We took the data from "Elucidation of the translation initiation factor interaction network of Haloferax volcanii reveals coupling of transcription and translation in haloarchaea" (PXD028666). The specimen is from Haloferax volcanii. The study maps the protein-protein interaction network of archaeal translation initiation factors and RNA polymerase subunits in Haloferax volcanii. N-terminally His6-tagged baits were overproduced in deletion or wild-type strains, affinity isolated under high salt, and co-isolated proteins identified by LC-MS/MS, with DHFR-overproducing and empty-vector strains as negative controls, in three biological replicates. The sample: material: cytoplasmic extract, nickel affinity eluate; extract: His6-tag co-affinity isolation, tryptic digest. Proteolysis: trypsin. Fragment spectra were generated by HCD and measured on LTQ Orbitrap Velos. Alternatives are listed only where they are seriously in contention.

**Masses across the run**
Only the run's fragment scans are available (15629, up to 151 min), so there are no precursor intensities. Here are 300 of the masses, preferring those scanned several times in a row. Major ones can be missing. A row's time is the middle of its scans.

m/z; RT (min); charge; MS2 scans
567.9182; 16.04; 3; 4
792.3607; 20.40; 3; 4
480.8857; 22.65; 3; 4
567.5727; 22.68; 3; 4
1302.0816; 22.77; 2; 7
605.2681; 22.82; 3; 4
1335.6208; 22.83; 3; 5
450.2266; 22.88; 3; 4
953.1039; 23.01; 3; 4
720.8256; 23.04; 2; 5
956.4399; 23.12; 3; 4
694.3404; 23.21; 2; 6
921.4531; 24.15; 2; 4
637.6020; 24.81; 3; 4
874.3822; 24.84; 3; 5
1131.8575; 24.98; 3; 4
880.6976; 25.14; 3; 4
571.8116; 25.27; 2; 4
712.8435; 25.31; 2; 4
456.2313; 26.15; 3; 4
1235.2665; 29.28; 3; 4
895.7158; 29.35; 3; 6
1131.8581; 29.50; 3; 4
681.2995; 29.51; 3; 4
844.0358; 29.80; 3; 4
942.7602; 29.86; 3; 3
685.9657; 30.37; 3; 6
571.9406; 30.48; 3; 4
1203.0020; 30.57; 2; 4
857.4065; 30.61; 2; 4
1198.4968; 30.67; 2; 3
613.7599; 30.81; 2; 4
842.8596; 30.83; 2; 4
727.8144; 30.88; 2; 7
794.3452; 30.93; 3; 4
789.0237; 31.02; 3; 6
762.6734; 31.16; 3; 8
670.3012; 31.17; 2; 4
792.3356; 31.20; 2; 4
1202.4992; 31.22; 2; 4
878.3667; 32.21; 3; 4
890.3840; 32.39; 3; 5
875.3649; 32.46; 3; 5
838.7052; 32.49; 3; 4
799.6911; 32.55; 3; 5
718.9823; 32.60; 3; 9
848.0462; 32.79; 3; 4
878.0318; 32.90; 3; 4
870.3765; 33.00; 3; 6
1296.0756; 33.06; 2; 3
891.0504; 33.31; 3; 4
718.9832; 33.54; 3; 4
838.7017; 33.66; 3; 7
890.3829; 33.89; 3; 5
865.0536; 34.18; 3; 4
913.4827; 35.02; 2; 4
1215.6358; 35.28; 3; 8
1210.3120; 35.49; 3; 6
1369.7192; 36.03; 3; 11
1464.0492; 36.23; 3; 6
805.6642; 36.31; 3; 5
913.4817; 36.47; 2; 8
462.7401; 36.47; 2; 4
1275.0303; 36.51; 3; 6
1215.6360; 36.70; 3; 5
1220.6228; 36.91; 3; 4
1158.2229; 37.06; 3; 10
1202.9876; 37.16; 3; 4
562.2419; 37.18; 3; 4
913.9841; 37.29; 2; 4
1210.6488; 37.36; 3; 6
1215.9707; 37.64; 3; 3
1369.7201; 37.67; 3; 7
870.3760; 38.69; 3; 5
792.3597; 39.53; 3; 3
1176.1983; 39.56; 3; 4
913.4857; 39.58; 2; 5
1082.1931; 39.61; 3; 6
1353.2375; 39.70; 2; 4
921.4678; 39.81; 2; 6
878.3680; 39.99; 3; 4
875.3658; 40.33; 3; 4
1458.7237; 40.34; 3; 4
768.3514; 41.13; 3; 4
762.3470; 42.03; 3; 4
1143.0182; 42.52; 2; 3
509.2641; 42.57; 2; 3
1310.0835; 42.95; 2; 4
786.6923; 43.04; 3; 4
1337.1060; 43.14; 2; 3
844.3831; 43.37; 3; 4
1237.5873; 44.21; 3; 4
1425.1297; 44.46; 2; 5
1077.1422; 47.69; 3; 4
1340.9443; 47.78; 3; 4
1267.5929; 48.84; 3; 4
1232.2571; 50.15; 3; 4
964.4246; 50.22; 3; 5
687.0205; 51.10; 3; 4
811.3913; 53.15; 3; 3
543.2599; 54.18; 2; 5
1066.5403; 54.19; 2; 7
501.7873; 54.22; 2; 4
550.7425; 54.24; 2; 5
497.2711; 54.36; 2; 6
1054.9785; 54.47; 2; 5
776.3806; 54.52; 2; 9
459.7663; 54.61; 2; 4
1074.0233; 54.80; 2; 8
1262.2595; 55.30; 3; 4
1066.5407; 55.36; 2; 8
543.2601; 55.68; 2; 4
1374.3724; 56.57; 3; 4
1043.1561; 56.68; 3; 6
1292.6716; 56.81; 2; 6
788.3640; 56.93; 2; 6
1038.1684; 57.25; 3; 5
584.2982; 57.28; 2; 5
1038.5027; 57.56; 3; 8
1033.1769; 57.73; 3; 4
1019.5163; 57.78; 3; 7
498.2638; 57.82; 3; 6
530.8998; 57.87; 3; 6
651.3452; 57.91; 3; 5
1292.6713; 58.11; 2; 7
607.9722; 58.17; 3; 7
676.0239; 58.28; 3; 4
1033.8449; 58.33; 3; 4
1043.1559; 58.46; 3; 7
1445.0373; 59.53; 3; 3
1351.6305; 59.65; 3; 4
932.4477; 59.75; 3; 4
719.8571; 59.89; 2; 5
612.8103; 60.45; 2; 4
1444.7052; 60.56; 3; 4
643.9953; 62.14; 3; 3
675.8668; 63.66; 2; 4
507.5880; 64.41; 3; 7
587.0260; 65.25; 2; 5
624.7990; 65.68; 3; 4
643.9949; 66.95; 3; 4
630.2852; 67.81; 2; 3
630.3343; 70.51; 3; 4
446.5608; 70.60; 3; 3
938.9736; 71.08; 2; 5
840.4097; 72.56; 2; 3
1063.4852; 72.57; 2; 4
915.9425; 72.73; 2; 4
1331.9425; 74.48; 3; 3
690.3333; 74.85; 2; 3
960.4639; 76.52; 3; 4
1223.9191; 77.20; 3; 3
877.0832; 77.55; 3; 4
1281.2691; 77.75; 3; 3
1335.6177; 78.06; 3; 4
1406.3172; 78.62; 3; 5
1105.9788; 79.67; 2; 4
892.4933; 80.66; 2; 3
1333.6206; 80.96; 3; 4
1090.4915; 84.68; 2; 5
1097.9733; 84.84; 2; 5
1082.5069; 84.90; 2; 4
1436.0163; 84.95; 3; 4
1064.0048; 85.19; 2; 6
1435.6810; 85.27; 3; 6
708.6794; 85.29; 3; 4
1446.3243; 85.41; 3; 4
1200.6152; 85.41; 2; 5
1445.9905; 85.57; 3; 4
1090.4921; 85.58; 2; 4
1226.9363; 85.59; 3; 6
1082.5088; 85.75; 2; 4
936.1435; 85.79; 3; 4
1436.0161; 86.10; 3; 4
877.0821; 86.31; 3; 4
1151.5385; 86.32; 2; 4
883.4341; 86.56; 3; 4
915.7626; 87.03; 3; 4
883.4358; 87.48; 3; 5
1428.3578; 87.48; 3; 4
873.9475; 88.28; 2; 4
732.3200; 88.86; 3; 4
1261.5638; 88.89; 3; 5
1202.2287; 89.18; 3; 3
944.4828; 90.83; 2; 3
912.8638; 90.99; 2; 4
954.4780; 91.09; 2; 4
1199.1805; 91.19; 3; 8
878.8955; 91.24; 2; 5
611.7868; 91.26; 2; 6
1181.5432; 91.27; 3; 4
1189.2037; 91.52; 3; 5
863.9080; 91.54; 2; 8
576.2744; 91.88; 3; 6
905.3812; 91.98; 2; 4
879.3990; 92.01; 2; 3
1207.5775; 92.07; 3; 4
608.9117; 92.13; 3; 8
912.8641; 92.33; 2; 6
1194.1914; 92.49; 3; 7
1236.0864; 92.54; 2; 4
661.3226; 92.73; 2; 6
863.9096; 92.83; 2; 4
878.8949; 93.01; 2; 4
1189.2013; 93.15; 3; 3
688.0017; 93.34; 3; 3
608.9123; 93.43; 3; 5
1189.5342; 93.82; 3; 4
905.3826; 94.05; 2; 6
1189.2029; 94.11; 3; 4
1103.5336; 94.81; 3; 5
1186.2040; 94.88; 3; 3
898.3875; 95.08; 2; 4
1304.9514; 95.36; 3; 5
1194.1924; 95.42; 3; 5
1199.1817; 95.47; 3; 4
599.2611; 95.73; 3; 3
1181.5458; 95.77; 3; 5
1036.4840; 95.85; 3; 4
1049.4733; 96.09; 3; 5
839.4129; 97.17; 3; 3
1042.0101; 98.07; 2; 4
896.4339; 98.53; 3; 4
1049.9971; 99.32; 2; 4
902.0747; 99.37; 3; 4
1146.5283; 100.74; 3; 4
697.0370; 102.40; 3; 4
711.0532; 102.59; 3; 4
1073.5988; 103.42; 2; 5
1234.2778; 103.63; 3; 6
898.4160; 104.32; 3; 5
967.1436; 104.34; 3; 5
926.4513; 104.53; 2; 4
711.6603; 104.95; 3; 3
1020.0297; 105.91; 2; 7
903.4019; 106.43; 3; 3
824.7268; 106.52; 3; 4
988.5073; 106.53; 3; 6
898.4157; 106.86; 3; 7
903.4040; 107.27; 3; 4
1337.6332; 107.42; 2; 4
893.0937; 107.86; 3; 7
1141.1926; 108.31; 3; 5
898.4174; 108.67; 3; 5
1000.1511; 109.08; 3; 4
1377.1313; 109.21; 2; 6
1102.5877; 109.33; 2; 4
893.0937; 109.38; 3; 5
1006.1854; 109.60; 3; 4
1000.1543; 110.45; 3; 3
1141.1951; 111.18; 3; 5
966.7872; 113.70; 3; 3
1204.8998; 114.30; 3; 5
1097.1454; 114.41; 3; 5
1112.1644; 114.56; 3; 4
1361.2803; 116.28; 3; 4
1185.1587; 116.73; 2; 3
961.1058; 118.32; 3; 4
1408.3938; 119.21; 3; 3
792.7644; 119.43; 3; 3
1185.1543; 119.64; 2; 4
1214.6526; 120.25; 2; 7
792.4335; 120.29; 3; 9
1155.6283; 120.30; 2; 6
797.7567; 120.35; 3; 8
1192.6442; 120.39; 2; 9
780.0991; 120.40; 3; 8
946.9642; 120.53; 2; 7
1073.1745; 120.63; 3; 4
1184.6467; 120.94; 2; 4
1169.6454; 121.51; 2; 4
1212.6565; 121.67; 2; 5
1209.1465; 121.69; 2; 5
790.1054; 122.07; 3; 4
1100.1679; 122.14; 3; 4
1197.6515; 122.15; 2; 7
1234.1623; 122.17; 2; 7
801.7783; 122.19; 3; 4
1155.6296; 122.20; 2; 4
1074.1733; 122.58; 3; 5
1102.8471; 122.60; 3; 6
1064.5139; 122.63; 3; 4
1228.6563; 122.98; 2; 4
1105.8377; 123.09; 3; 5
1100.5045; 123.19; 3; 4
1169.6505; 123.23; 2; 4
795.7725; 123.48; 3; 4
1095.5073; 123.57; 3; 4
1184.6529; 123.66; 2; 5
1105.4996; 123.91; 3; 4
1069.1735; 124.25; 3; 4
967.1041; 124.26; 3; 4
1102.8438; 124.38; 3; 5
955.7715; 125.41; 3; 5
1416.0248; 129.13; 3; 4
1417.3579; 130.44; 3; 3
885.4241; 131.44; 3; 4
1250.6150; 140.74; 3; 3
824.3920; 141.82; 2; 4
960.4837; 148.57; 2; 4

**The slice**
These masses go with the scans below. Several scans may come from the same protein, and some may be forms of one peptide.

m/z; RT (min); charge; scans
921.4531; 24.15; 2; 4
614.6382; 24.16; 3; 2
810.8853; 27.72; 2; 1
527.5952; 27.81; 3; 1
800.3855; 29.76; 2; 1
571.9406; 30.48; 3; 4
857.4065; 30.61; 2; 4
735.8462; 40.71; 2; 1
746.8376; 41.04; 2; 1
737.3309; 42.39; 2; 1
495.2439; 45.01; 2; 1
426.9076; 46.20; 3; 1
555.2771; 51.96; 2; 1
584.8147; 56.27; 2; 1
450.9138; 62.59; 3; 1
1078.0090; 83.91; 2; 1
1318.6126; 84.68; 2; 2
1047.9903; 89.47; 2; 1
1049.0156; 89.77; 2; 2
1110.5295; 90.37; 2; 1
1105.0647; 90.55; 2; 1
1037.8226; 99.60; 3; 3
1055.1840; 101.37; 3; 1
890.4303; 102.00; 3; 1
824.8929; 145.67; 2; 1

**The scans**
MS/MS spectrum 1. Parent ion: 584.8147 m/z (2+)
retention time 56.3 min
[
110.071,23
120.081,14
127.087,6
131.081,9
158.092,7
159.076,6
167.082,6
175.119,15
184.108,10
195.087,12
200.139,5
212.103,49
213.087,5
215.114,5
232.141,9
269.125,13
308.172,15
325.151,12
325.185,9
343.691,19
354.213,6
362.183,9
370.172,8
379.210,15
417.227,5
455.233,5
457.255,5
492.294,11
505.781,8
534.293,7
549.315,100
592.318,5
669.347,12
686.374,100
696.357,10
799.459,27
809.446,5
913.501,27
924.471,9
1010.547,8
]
Best hit: TGPNLHGLFGR
Confidence in the match: 99%
Ions assigned:
175.119: y1
232.141: y2
379.210: y3
492.294: y4
549.315: y5
686.374: y6
343.691: y6^2+
799.459: y7
913.501: y8
457.255: y8^2+
1010.547: y9
505.781: y9^2+
534.293: y10^2+
159.076: b2
370.172: b4
158.092: y1-NH3
215.114: y2-NH3
362.183: y3-NH3
669.347: y6-NH3
131.081: a2
184.108: int(PN-CO)
195.087: int(HG)
212.103: int(PN)
269.125: int(GPN)
308.172: int(LHG)
325.185: int(PNL)
110.071: imm. H
120.081: imm. F

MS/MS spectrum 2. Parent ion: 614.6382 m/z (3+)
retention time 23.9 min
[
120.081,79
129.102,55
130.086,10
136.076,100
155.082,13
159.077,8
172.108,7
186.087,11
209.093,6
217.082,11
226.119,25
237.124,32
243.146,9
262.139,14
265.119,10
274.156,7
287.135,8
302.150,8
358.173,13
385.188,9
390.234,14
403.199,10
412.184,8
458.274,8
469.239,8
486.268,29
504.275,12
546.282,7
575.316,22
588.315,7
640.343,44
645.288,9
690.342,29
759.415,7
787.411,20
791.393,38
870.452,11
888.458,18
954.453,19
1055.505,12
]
Best hit: KTGQAPGFTYTDANKN[Deamidated]K
Confidence in the match: 75%
Ions assigned:
262.139: y2
390.234: y3
504.275: y4
575.316: y5
690.342: y6
791.393: y7
954.453: y8
1055.505: y9
486.268: b5
640.343: b7
787.411: b8
888.458: b9
129.102: y1-H2O
130.086: y1-NH3
469.239: b5-NH3
870.452: b9-H2O
458.274: a5
759.415: a8
155.082: int(PG)
159.077: int(TG)
186.087: int(GQ)
217.082: int(TD)
226.119: int(APG)
237.124: int(TY-CO)
243.146: int(NK)
265.119: int(TY)
287.135: int(TGQ)
302.150: int(PGF)
358.173: int(NKN[Deamidated])
403.199: int(PGFT)
120.081: imm. F
136.076: imm. Y

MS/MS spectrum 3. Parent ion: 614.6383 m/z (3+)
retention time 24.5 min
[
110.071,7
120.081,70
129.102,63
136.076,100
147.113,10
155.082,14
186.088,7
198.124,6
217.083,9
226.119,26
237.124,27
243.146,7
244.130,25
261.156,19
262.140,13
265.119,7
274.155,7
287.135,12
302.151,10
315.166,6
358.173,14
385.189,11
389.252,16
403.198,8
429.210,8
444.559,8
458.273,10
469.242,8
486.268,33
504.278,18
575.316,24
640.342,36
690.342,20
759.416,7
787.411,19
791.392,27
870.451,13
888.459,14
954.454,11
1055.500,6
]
Best hit: KTGQAPGFTYTDAN[Deamidated]KNK
Confidence in the match: 90%
Ions assigned:
147.113: y1
261.156: y2
389.252: y3
504.278: y4
575.316: y5
690.342: y6
791.392: y7
954.454: y8
1055.500: y9
486.268: b5
640.342: b7
787.411: b8
888.459: b9
129.102: y1-H2O
243.146: y2-H2O
244.130: y2-NH3
469.242: b5-NH3
870.451: b9-H2O
458.273: a5
759.416: a8
155.082: int(PG)
186.088: int(GQ)
217.083: int(TD)
226.119: int(APG)
237.124: int(TY-CO)
265.119: int(TY)
287.135: int(TGQ)
302.151: int(PGF)
315.166: int(AN[Deamidated]K)
358.173: int(N[Deamidated]KN)
403.198: int(PGFT)
429.210: int(AN[Deamidated]KN)
120.081: imm. F
136.076: imm. Y

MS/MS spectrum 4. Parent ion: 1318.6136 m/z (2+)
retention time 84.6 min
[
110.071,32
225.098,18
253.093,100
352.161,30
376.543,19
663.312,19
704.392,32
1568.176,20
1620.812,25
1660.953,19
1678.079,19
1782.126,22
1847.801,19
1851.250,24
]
Best hit: DHVDSSLFDPYDELAVEPSHVHK
Confidence in the match: 60%
Ions assigned:
704.392: y6
1620.812: y14
253.093: b2
352.161: b3
225.098: a2
110.071: imm. H

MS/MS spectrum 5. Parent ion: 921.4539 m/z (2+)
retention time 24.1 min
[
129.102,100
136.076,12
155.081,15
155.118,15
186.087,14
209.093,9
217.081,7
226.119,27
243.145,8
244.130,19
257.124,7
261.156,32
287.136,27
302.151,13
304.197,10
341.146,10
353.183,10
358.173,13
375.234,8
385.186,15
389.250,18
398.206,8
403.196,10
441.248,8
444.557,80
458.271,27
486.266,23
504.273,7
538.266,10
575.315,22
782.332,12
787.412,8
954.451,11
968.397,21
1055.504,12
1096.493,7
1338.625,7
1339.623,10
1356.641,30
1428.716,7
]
The same neutral mass as scan 3, in a different charge state and at about the same time. The peaks in common include that scan's b5, b8, y2, y3, y4, y5, y8 and y9.
Best hit: KTGQAPGFTYTDAN[Deamidated]KNK
Confidence in the match: 90%
Ions assigned:
261.156: y2
389.250: y3
504.273: y4
575.315: y5
954.451: y8
1055.504: y9
1356.641: y12
486.266: b5
787.412: b8
1338.625: b13
129.102: y1-H2O
243.145: y2-H2O
244.130: y2-NH3
1339.623: y12-NH3
398.206: b4-NH3
458.271: a5
226.119: int(APG)
257.124: int(GQA)
287.136: int(TGQ)
302.151: int(PGF)
358.173: int(N[Deamidated]KN)
403.196: int(PGFT)
136.076: imm. Y

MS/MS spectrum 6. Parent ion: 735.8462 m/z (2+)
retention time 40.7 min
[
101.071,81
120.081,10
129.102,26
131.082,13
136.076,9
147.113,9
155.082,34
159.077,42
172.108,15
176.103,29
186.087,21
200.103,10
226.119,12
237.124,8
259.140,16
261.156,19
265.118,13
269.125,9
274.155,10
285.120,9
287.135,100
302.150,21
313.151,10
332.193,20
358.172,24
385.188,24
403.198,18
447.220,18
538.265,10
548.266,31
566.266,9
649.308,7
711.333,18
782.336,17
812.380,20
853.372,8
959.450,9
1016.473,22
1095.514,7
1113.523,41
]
Best hit: TGQAPGFTYTDANK
Confidence in the match: 99%
Ions assigned:
147.113: y1
261.156: y2
332.193: y3
447.220: y4
548.266: y5
711.333: y6
812.380: y7
959.450: y8
1016.473: y9
1113.523: y10
159.077: b2
287.135: b3
358.172: b4
129.102: y1-H2O
1095.514: y10-H2O
269.125: b3-H2O
131.082: a2
259.140: a3
155.082: int(PG)
172.108: int(QA-CO)
186.087: int(GQ)
200.103: int(QA)
226.119: int(APG)
237.124: int(TY-CO)
265.118: int(TY)
302.150: int(PGF)
403.198: int(PGFT)
101.071: imm. Q
120.081: imm. F
136.076: imm. Y

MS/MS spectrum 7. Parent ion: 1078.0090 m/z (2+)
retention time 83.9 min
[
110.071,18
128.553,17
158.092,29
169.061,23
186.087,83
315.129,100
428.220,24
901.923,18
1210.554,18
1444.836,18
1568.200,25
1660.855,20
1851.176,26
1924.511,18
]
Best hit: NAEIASNLALNEESDHVTID
Confidence in the match: 60%
Ions assigned:
186.087: b2
315.129: b3
428.220: b4
169.061: b2-NH3
158.092: a2
110.071: imm. H

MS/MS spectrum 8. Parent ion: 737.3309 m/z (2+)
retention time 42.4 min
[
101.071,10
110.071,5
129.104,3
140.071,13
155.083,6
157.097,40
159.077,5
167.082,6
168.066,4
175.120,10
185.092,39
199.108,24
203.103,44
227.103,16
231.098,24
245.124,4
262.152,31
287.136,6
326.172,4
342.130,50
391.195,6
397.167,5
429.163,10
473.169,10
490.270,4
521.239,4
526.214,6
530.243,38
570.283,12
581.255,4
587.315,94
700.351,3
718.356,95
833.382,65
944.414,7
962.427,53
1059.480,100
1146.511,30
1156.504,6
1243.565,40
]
Best hit: TEPSPEDMPVESR
Confidence in the match: 99%
Ions assigned:
175.120: y1
262.152: y2
391.195: y3
587.315: y5
718.356: y6
833.382: y7
962.427: y8
1059.480: y9
530.243: y9^2+
1146.511: y10
1243.565: y11
231.098: b2
245.124: y2-NH3
700.351: y6-H2O
944.414: y8-H2O
521.239: y9-H2O^2+
203.103: a2
157.097: int(PS-CO)
167.082: int(PS-H2O)
185.092: int(PS)
199.108: int(EP-CO)
227.103: int(EP)
326.172: int(PVE)
342.130: int(PED)
429.163: int(SPED)
473.169: int(PEDM)
526.214: int(PSPED)

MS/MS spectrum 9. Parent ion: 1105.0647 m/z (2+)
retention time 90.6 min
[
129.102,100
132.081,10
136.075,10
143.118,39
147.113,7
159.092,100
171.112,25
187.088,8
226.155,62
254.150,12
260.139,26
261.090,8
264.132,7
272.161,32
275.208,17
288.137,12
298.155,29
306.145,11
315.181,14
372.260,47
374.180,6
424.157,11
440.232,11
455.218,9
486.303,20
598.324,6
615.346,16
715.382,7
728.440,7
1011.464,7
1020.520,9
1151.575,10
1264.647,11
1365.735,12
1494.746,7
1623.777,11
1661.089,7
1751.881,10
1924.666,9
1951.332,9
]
Best hit: GITWKEETLMEYLENPKK
Confidence in the match: 99%
Ions assigned:
147.113: y1
275.208: y2
372.260: y3
486.303: y4
615.346: y5
728.440: y6
1020.520: y8
1151.575: y9
1264.647: y10
1494.746: y12
1623.777: y13
1751.881: y14
171.112: b2
272.161: b3
715.382: b6
129.102: y1-H2O
598.324: y5-NH3
254.150: b3-H2O
440.232: b4-H2O
143.118: a2
226.155: int(PK)
260.139: int(TW-CO)
261.090: int(ME)
288.137: int(TW)
315.181: int(WK)
424.157: int(MEY)
136.075: imm. Y
159.092: imm. W

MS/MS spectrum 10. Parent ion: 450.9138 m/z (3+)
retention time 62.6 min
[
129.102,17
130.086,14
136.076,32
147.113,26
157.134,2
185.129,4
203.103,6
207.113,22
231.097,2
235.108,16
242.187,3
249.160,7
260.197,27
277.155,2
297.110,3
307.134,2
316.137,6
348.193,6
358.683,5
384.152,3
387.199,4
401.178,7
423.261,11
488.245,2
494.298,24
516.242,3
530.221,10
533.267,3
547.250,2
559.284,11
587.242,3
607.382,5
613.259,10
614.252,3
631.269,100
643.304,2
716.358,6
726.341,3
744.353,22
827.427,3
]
Best hit: TEREDLIAYLK
Confidence in the match: 99%
Ions assigned:
147.113: y1
260.197: y2
423.261: y3
494.298: y4
607.382: y5
231.097: b2
387.199: b3
516.242: b4
631.269: b5
316.137: b5^2+
744.353: b6
129.102: y1-H2O
130.086: y1-NH3
242.187: y2-H2O
613.259: b5-H2O
307.134: b5-H2O^2+
726.341: b6-H2O
203.103: a2
488.245: a4
716.358: a6
157.134: int(IA-CO)
185.129: int(IA)
207.113: int(AY-CO)
235.108: int(AY)
249.160: int(YL-CO)
277.155: int(YL)
348.193: int(IAY)
401.178: int(RED)
530.221: int(ERED)
136.076: imm. Y

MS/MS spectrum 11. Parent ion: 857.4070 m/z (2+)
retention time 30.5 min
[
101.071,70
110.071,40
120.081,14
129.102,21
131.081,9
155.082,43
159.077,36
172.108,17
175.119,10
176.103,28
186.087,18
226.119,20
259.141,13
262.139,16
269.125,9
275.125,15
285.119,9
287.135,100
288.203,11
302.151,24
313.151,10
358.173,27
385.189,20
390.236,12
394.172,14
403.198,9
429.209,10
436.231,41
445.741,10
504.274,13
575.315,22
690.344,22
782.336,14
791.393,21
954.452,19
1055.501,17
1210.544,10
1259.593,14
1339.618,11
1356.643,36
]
Compared with scan 3, this peptide measures about 128.09 Da lighter. Recurring here: that scan's y4, y5, y6, y7, y8 and y9. Moved by the same mass: that scan's b5 to 358.173 (b4 here).
Best hit: TGQAPGFTYTDANKN[Deamidated]K
Confidence in the match: 98%
Ions assigned:
262.139: y2
390.236: y3
504.274: y4
575.315: y5
690.344: y6
791.393: y7
954.452: y8
1055.501: y9
1259.593: y11
1356.643: y12
159.077: b2
287.135: b3
358.173: b4
1210.544: b12
129.102: y1-H2O
1339.618: y12-NH3
269.125: b3-H2O
131.081: a2
259.141: a3
155.082: int(PG)
186.087: int(GQ)
226.119: int(APG)
302.151: int(PGF)
403.198: int(PGFT)
429.209: int(DANK)
101.071: imm. Q
120.081: imm. F

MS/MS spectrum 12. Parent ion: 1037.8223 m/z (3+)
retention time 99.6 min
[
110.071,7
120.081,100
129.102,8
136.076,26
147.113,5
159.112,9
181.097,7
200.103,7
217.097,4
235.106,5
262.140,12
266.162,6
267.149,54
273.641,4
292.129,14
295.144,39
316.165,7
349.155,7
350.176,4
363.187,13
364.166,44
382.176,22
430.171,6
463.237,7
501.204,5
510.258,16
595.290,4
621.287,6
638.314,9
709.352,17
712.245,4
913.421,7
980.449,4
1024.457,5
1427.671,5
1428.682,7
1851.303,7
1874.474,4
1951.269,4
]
Best hit: FFSVYQGFGGAEEHKGEFANTVAQFTDK
Confidence in the match: 90%
Ions assigned:
147.113: y1
262.140: y2
363.187: y3
510.258: y4
638.314: y5
709.352: y6
1427.671: y13
295.144: b2
382.176: b3
129.102: y1-H2O
621.287: y5-NH3
364.166: b3-H2O
463.237: b4-H2O
267.149: a2
200.103: int(AQ)
217.097: int(FS-H2O)
235.106: int(FS)
266.162: int(HK)
292.129: int(YQ)
110.071: imm. H
120.081: imm. F
136.076: imm. Y
1428.682: y13 iso1

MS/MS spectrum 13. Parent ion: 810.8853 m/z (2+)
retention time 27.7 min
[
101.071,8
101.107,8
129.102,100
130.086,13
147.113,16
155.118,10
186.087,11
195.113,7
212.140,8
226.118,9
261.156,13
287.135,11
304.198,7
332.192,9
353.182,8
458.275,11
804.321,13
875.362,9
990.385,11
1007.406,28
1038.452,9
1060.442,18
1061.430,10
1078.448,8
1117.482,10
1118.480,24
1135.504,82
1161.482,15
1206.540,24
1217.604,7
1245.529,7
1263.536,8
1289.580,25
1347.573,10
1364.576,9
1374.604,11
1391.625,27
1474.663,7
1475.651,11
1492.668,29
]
Relative to scan 6, the neutral mass is about 150.08 Da heavier. The peaks in common include scan 6's y1, y2 and y3.
Best hit: KTGQAPGFTYTDANK with a sodium ion in place of a proton (+21.982 Da) (unlocalised)
Confidence in the match: 90%
Ions assigned:
147.113: y1
261.156: y2
332.192: y3
1038.452: y9
1135.504: y10
1206.540: y11
1391.625: y13
1492.668: y14
1289.580: b12
1474.663: b14
129.102: y1-H2O
130.086: y1-NH3
1118.480: y10-NH3
1374.604: y13-NH3
1475.651: y14-NH3
212.140: b2-H2O
101.107: a1
186.087: int(GQ)
226.118: int(APG)
287.135: int(TGQ)
101.071: imm. Q

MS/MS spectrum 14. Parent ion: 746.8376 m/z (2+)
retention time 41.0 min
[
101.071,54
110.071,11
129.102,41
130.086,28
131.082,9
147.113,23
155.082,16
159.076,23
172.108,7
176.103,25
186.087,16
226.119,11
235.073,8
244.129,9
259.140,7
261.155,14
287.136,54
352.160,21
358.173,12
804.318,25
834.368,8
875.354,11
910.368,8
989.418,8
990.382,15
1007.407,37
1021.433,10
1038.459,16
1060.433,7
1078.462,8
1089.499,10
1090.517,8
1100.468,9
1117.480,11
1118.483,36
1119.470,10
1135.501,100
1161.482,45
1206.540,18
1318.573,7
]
Compared with scan 6, this peptide measures about 21.98 Da heavier. The peaks in common include scan 6's b2, b3, b4, y1 and y2. Shifted by that mass: scan 6's y7 to 834.368, y9 to 1038.459, y10 to 1135.501.
Best hit: TGQAPGFTYTDANK with a sodium ion in place of a proton (+21.982 Da) (unlocalised)
Confidence in the match: 90%
Ions assigned:
147.113: y1
261.155: y2
834.368: y7
1038.459: y9
1135.501: y10
1206.540: y11
159.076: b2
287.136: b3
358.173: b4
1161.482: b11
129.102: y1-H2O
130.086: y1-NH3
244.129: y2-NH3
1021.433: y9-NH3
1118.483: y10-NH3
131.082: a2
259.140: a3
155.082: int(PG)
186.087: int(GQ)
226.119: int(APG)
101.071: imm. Q

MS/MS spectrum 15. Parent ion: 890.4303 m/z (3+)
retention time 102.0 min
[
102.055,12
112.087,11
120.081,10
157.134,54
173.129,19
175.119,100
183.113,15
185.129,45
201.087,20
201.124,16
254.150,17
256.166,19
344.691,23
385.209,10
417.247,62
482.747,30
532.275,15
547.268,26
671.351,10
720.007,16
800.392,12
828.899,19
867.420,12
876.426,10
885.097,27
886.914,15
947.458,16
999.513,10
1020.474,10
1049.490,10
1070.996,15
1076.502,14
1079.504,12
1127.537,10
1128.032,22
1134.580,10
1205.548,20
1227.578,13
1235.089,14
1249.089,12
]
Best hit: unidentified

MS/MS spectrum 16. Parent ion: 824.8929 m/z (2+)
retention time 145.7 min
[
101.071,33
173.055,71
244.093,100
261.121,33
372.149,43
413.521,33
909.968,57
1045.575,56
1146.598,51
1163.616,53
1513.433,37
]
Best hit: not identified

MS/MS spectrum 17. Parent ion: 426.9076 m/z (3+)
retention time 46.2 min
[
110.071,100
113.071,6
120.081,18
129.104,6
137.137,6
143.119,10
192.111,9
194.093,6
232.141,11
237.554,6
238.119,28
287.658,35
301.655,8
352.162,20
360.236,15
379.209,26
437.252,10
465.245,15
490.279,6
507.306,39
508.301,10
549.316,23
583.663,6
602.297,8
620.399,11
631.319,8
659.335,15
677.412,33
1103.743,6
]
Best hit: T[Dehydrated]GPNLHGLFGRK
Confidence in the match: 85%
Ions assigned:
360.236: y3
507.306: y4
620.399: y5
677.412: y6
238.119: b3
352.162: b4
465.245: b5
602.297: b6
301.655: b6^2+
659.335: b7
129.104: y1-H2O
490.279: y4-NH3
113.071: a2
437.252: a5
110.071: imm. H
120.081: imm. F

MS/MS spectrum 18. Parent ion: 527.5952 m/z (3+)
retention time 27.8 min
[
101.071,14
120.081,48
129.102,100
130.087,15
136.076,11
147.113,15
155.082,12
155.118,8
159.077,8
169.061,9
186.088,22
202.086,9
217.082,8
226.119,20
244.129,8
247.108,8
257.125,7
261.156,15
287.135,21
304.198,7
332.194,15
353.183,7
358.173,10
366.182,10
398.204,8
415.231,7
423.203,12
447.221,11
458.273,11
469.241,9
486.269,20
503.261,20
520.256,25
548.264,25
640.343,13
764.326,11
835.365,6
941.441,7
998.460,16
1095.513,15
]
Best hit: KTGQAPGFT[Dehydrated]YTDANK
Confidence in the match: 45%
Other contenders: KTGQAPGFTYT[Dehydrated]DANK (35%)
The fragments leave the site open.
Ions assigned, taking the likeliest candidate:
147.113: y1
261.156: y2
332.194: y3
447.221: y4
548.264: y5
941.441: y8
998.460: y9
1095.513: y10
415.231: b4
486.269: b5
640.343: b7
129.102: y1-H2O
130.087: y1-NH3
244.129: y2-NH3
398.204: b4-NH3
469.241: b5-NH3
458.273: a5
155.082: int(PG)
159.077: int(TG)
186.088: int(GQ)
217.082: int(TD)
226.119: int(APG)
247.108: int(T[Dehydrated]Y)
257.125: int(GQA)
287.135: int(TGQ)
358.173: int(TGQA)
101.071: imm. Q
120.081: imm. F
136.076: imm. Y

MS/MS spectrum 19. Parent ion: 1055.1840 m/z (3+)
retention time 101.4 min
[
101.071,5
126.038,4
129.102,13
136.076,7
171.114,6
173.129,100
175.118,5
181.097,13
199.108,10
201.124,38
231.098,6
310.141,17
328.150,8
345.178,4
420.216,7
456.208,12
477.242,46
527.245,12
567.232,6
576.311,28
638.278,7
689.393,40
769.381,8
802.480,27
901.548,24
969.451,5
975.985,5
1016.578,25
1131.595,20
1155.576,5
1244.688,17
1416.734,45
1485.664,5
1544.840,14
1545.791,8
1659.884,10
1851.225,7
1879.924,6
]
Best hit: TVEPTEQALEDAGYDKGDIDDVILVGGSTR
Confidence in the match: 99%
Ions assigned:
175.118: y1
420.216: y4
477.242: y5
576.311: y6
689.393: y7
802.480: y8
901.548: y9
1016.578: y10
1131.595: y11
1244.688: y12
1416.734: y14
1544.840: y15
1879.924: y18
975.985: y19^2+
201.124: b2
173.129: a2
171.114: int(PT-CO)
181.097: int(PT-H2O)
199.108: int(PT)
231.098: int(TE)
310.141: int(EPT-H2O)
328.150: int(EPT)
456.208: int(PTEQ)
527.245: int(PTEQA)
101.071: imm. Q
136.076: imm. Y

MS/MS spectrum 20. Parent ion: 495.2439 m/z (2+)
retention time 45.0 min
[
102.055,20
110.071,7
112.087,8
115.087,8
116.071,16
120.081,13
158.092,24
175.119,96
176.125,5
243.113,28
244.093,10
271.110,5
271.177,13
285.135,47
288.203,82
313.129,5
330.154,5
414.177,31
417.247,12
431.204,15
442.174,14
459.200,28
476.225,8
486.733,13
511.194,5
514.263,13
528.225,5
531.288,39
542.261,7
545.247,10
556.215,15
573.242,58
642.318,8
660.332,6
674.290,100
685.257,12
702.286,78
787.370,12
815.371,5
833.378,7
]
Best hit: SELENELR
Confidence in the match: 90%
Ions assigned:
175.119: y1
288.203: y2
417.247: y3
531.288: y4
660.332: y5
459.200: b4
573.242: b5
702.286: b6
815.371: b7
158.092: y1-NH3
271.177: y2-NH3
514.263: y4-NH3
642.318: y5-H2O
556.215: b5-NH3
685.257: b6-NH3
486.733: precursor-NH3^2+
244.093: int(EN)
102.055: imm. E
112.087: imm. R-NH3
176.125: y1 iso1

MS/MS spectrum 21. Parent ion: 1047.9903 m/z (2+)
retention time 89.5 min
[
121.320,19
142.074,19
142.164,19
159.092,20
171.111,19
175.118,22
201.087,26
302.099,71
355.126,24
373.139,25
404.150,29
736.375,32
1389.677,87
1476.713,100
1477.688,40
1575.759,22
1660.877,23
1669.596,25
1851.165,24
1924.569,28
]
Best hit: DGEAFVSPEAVQEYAQAQR
Confidence in the match: 90%
Ions assigned:
175.118: y1
736.375: y6
1389.677: y12
1476.713: y13
1575.759: y14
302.099: b3
373.139: b4
355.126: b4-H2O
171.111: int(AV)
201.087: int(EA)

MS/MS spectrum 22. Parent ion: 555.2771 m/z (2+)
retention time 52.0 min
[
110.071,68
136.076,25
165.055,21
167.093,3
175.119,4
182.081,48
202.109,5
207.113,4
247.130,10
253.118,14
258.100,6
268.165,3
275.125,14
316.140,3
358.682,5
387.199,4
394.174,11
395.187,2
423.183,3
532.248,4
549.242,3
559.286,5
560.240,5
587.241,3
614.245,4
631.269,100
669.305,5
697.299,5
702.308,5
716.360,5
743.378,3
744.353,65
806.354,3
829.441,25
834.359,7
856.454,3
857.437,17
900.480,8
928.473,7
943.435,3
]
Against scan 10, this peptide measures about 241.18 Da lighter. Shared peaks include that scan's b3, b5, b5^2+ and b6. Moved by the same mass: that scan's y3 to 182.081 (y1 here), y4 to 253.118 (y2 here).
Best hit: TEREDLIAY
Confidence in the match: 99%
Ions assigned:
182.081: y1
253.118: y2
387.199: b3
631.269: b5
316.140: b5^2+
744.353: b6
857.437: b7
928.473: b8
614.245: b5-NH3
716.360: a6
829.441: a7
900.480: a8
136.076: imm. Y

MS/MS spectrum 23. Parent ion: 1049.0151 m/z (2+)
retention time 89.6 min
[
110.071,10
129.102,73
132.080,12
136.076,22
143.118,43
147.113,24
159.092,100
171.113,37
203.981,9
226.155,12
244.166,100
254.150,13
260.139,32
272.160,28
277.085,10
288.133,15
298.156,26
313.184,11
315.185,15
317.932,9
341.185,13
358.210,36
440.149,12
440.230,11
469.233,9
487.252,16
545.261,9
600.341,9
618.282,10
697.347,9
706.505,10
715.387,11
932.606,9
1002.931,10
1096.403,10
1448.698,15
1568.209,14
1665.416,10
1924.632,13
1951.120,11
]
Relative to scan 9, this peptide measures about 112.10 Da lighter. Recurring here: scan 9's b2, b3, b6 and y1.
Best hit: GITWKEETLM[Oxidation]EYLENPK
Confidence in the match: 99%
Ions assigned:
147.113: y1
244.166: y2
358.210: y3
487.252: y4
600.341: y5
171.113: b2
272.160: b3
715.387: b6
129.102: y1-H2O
226.155: y2-H2O
341.185: y3-NH3
254.150: b3-H2O
440.230: b4-H2O
143.118: a2
260.139: int(TW-CO)
277.085: int(M[Oxidation]E)
288.133: int(TW)
440.149: int(M[Oxidation]EY)
136.076: imm. Y
159.092: imm. W

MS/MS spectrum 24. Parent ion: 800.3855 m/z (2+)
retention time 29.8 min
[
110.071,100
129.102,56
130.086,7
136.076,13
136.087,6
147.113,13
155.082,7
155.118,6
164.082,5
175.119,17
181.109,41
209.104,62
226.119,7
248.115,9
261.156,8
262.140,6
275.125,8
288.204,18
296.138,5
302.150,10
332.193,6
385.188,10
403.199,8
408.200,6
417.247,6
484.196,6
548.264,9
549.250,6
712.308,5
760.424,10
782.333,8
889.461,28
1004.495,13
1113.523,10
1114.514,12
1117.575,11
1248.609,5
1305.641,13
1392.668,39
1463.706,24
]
Against scan 13, this peptide measures about 21.00 Da lighter. Shared peaks include that scan's y1, y2 and y3.
Best hit: KTGQ[Deamidated]APGFTYTDANK
Confidence in the match: 60%
Other contenders: KTGQAPGFTYTDAN[Deamidated]K (10%)
The fragments leave the site open.
Ions assigned, taking the likeliest candidate:
147.113: y1
261.156: y2
332.193: y3
548.264: y5
1113.523: y10
129.102: y1-H2O
130.086: y1-NH3
136.076: imm. Y

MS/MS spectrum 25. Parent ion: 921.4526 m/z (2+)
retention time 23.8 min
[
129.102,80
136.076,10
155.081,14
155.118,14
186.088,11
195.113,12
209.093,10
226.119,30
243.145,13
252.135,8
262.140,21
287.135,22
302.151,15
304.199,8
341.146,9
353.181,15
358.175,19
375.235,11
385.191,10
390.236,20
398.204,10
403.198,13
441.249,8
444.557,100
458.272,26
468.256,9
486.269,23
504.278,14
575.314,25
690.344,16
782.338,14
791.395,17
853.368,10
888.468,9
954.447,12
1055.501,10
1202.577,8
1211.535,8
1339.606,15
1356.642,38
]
The same neutral mass as scan 3, at another charge. A modification may sit on another residue here, which would move the fragments between the two sites. The peaks in common include that scan's b5, b9, y4, y5, y6, y7, y8 and y9.
Best hit: KTGQAPGFTYTDANKN[Deamidated]K
Confidence in the match: 95%
Ions assigned:
262.140: y2
390.236: y3
504.278: y4
575.314: y5
690.344: y6
791.395: y7
954.447: y8
1055.501: y9
1202.577: y10
1356.642: y12
486.269: b5
888.468: b9
129.102: y1-H2O
1339.606: y12-NH3
398.204: b4-NH3
468.256: b5-H2O
458.272: a5
226.119: int(APG)
287.135: int(TGQ)
302.151: int(PGF)
358.175: int(NKN[Deamidated])
403.198: int(PGFT)
136.076: imm. Y

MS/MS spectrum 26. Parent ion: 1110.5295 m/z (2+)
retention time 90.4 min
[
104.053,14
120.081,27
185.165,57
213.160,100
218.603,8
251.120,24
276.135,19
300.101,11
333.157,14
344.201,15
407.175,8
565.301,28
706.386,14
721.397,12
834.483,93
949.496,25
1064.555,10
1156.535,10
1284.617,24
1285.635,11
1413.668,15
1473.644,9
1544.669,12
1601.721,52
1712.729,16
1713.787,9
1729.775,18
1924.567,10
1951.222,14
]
Best hit: VLMFQGMEGYDDIRPGYTK
Confidence in the match: 99%
Ions assigned:
565.301: y5
721.397: y6
834.483: y7
949.496: y8
1064.555: y9
1284.617: y11
1413.668: y12
1601.721: y14
1729.775: y15
213.160: b2
344.201: b3
1156.535: b10
1712.729: y15-NH3
185.165: a2
276.135: int(FQ)
333.157: int(FQG)
407.175: int(MFQ)
104.053: imm. M
120.081: imm. F

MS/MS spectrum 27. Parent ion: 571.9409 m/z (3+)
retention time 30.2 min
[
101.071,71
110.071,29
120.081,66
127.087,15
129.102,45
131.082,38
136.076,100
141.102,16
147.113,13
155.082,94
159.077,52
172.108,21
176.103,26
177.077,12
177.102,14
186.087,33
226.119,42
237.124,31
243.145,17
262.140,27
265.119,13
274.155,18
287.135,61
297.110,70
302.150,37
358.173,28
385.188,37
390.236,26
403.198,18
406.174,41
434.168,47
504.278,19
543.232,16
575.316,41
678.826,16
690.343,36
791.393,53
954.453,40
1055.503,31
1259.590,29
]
The same neutral mass as scan 11, in a different charge state and at about the same time. Recurring here: that scan's y3, y4, y5, y6, y7, y8, y9 and y11.
Best hit: TGQAPGFTYTDANKN[Deamidated]K
Confidence in the match: 98%
Ions assigned:
147.113: y1
262.140: y2
390.236: y3
504.278: y4
575.316: y5
690.343: y6
791.393: y7
954.453: y8
1055.503: y9
1259.590: y11
678.826: y12^2+
159.077: b2
287.135: b3
358.173: b4
129.102: y1-H2O
131.082: a2
127.087: int(PG-CO)
155.082: int(PG)
186.087: int(GQ)
226.119: int(APG)
237.124: int(TY-CO)
243.145: int(NK)
265.119: int(TY)
302.150: int(PGF)
403.198: int(PGFT)
101.071: imm. Q
120.081: imm. F
136.076: imm. Y

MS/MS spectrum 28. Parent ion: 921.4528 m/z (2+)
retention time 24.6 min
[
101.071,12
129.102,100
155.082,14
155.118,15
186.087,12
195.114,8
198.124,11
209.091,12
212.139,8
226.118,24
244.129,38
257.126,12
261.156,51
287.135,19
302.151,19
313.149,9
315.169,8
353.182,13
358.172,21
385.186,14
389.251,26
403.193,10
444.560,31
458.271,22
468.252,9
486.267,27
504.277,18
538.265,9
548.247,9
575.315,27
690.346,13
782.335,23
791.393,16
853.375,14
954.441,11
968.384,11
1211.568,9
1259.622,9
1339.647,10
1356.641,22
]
The same precursor as scan 25. A modification may sit on another residue here, which would move the fragments between the two sites. Shared peaks include scan 25's b5, y4, y5, y6, y7 and y12.
Best hit: KTGQAPGFTYTDAN[Deamidated]KNK
Confidence in the match: 95%
Ions assigned:
261.156: y2
389.251: y3
504.277: y4
575.315: y5
690.346: y6
791.393: y7
1356.641: y12
486.267: b5
129.102: y1-H2O
244.129: y2-NH3
212.139: b2-H2O
468.252: b5-H2O
458.271: a5
226.118: int(APG)
257.126: int(GQA)
287.135: int(TGQ)
302.151: int(PGF)
358.172: int(N[Deamidated]KN)
101.071: imm. Q

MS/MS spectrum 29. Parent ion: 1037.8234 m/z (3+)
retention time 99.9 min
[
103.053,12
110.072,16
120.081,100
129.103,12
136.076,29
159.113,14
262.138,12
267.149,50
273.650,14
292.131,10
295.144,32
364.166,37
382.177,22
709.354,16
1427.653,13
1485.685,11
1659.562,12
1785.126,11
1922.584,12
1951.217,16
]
The same precursor as scan 12 and at about the same time. The peaks in common include scan 12's b2, b3, y2, y6 and y13.
Best hit: FFSVYQGFGGAEEHKGEFANTVAQFTDK
Confidence in the match: 60%
Ions assigned:
262.138: y2
709.354: y6
1427.653: y13
295.144: b2
382.177: b3
129.103: y1-H2O
364.166: b3-H2O
267.149: a2
292.131: int(YQ)
110.072: imm. H
120.081: imm. F
136.076: imm. Y

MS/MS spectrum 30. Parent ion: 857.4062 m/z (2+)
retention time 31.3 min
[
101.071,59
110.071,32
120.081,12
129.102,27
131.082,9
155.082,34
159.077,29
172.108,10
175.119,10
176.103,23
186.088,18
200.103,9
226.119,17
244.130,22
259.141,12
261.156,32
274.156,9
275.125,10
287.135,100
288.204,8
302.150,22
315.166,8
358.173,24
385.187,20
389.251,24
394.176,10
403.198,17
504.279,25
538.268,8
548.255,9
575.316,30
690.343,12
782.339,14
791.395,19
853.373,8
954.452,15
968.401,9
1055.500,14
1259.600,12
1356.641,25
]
Same precursor as scan 11. A modification may sit on another residue here, which would move the fragments between the two sites. Recurring here: scan 11's y4, y5, y6, y7, y8, y9, y11 and y12.
Best hit: TGQAPGFTYTDAN[Deamidated]KNK
Confidence in the match: 98%
Ions assigned:
261.156: y2
389.251: y3
504.279: y4
575.316: y5
690.343: y6
791.395: y7
954.452: y8
1055.500: y9
1259.600: y11
1356.641: y12
159.077: b2
287.135: b3
358.173: b4
129.102: y1-H2O
244.130: y2-NH3
131.082: a2
259.141: a3
155.082: int(PG)
172.108: int(QA-CO)
186.088: int(GQ)
200.103: int(QA)
226.119: int(APG)
302.150: int(PGF)
315.166: int(AN[Deamidated]K)
403.198: int(PGFT)
101.071: imm. Q
120.081: imm. F

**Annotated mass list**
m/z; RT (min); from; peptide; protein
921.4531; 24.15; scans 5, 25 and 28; KTGQAPGFTYTDANKN[Deamidated]K; CYCS of Equus caballus, a contaminant
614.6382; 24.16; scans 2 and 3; KTGQAPGFTYTDAN[Deamidated]KNK; CYCS of Equus caballus, a contaminant
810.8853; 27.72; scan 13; KTGQAPGFTYTDANK and a sodium ion in place of a proton (+21.982 Da), position not fixed by the fragments; CYCS of Equus caballus, a contaminant
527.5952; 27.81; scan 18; KTGQAPGFT[Dehydrated]YTDANK (site uncertain); CYCS of Equus caballus, a contaminant
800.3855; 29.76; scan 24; KTGQ[Deamidated]APGFTYTDANK (uncertain); CYCS of Equus caballus, a contaminant, if the peptide is right
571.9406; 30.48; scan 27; TGQAPGFTYTDANKN[Deamidated]K; CYCS of Equus caballus, a contaminant
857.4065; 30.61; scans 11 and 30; TGQAPGFTYTDANKN[Deamidated]K; CYCS of Equus caballus, a contaminant
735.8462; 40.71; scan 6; TGQAPGFTYTDANK; CYCS of Equus caballus, a contaminant
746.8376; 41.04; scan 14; TGQAPGFTYTDANK and a sodium ion in place of a proton (+21.982 Da), position not fixed by the fragments; CYCS of Equus caballus, a contaminant
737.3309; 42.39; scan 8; TEPSPEDMPVESR; NAD-dependent epimerase/dehydratase family protein (A0A8T5C4A5)
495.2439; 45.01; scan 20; SELENELR; A-type ATP synthase subunit I (A0A6C0UN68)
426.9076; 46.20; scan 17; T[Dehydrated]GPNLHGLFGRK; CYCS of Equus caballus, a contaminant
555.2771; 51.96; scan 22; TEREDLIAY; CYCS of Equus caballus, a contaminant
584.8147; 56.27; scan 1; TGPNLHGLFGR; CYCS of Equus caballus, a contaminant
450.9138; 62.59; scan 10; TEREDLIAYLK; CYCS of Equus caballus, a contaminant
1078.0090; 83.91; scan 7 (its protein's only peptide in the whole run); NAEIASNLALNEESDHVTID (uncertain); AbrB/MazE/SpoVT family DNA-binding domain-containing protein (A0A558GDY4), if the peptide is right (rests on one peptide)
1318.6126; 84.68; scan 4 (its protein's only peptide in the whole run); DHVDSSLFDPYDELAVEPSHVHK (uncertain); Metal-binding protein (A0A558G7V1), if the peptide is right (rests on one peptide)
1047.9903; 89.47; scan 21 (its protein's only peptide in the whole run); DGEAFVSPEAVQEYAQAQR; 2-oxo acid dehydrogenase subunit E2 (A0A8T5CPC6) (rests on one peptide)
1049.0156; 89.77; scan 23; GITWKEETLM[Oxidation]EYLENPK; CYCS of Equus caballus, a contaminant
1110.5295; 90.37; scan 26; VLMFQGMEGYDDIRPGYTK; Anthranilate phosphoribosyltransferase (A0A8T5CB29)
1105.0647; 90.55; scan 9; GITWKEETLMEYLENPKK; CYCS of Equus caballus, a contaminant
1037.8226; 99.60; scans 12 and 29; FFSVYQGFGGAEEHKGEFANTVAQFTDK; NAD-dependent epimerase/dehydratase family protein (A0A8T5C4A5)
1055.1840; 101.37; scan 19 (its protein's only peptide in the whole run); TVEPTEQALEDAGYDKGDIDDVILVGGSTR; dnaK (rests on one peptide)
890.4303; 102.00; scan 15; not assigned; -
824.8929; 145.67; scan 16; not assigned; -

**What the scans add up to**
- Scans 1, 3, 5, 6, 9, 10, 11, 13, 14, 17, 18, 22, 23, 25, 27, 28 and 30: 10 peptides of Cytochrome c (CYCS, P00004, Equus caballus), a common contaminant. These scans cover residues 29-74 and 90-100 of its 105 residues. Scans 2 and 24 may belong here too.
- Scans 8 and 12: 2 peptides of NAD-dependent epimerase/dehydratase family protein (JK351_11940, A0A8T5C4A5). These scans cover residues 122-134 and 164-191 of its 306 residues. Scan 29 may belong here too.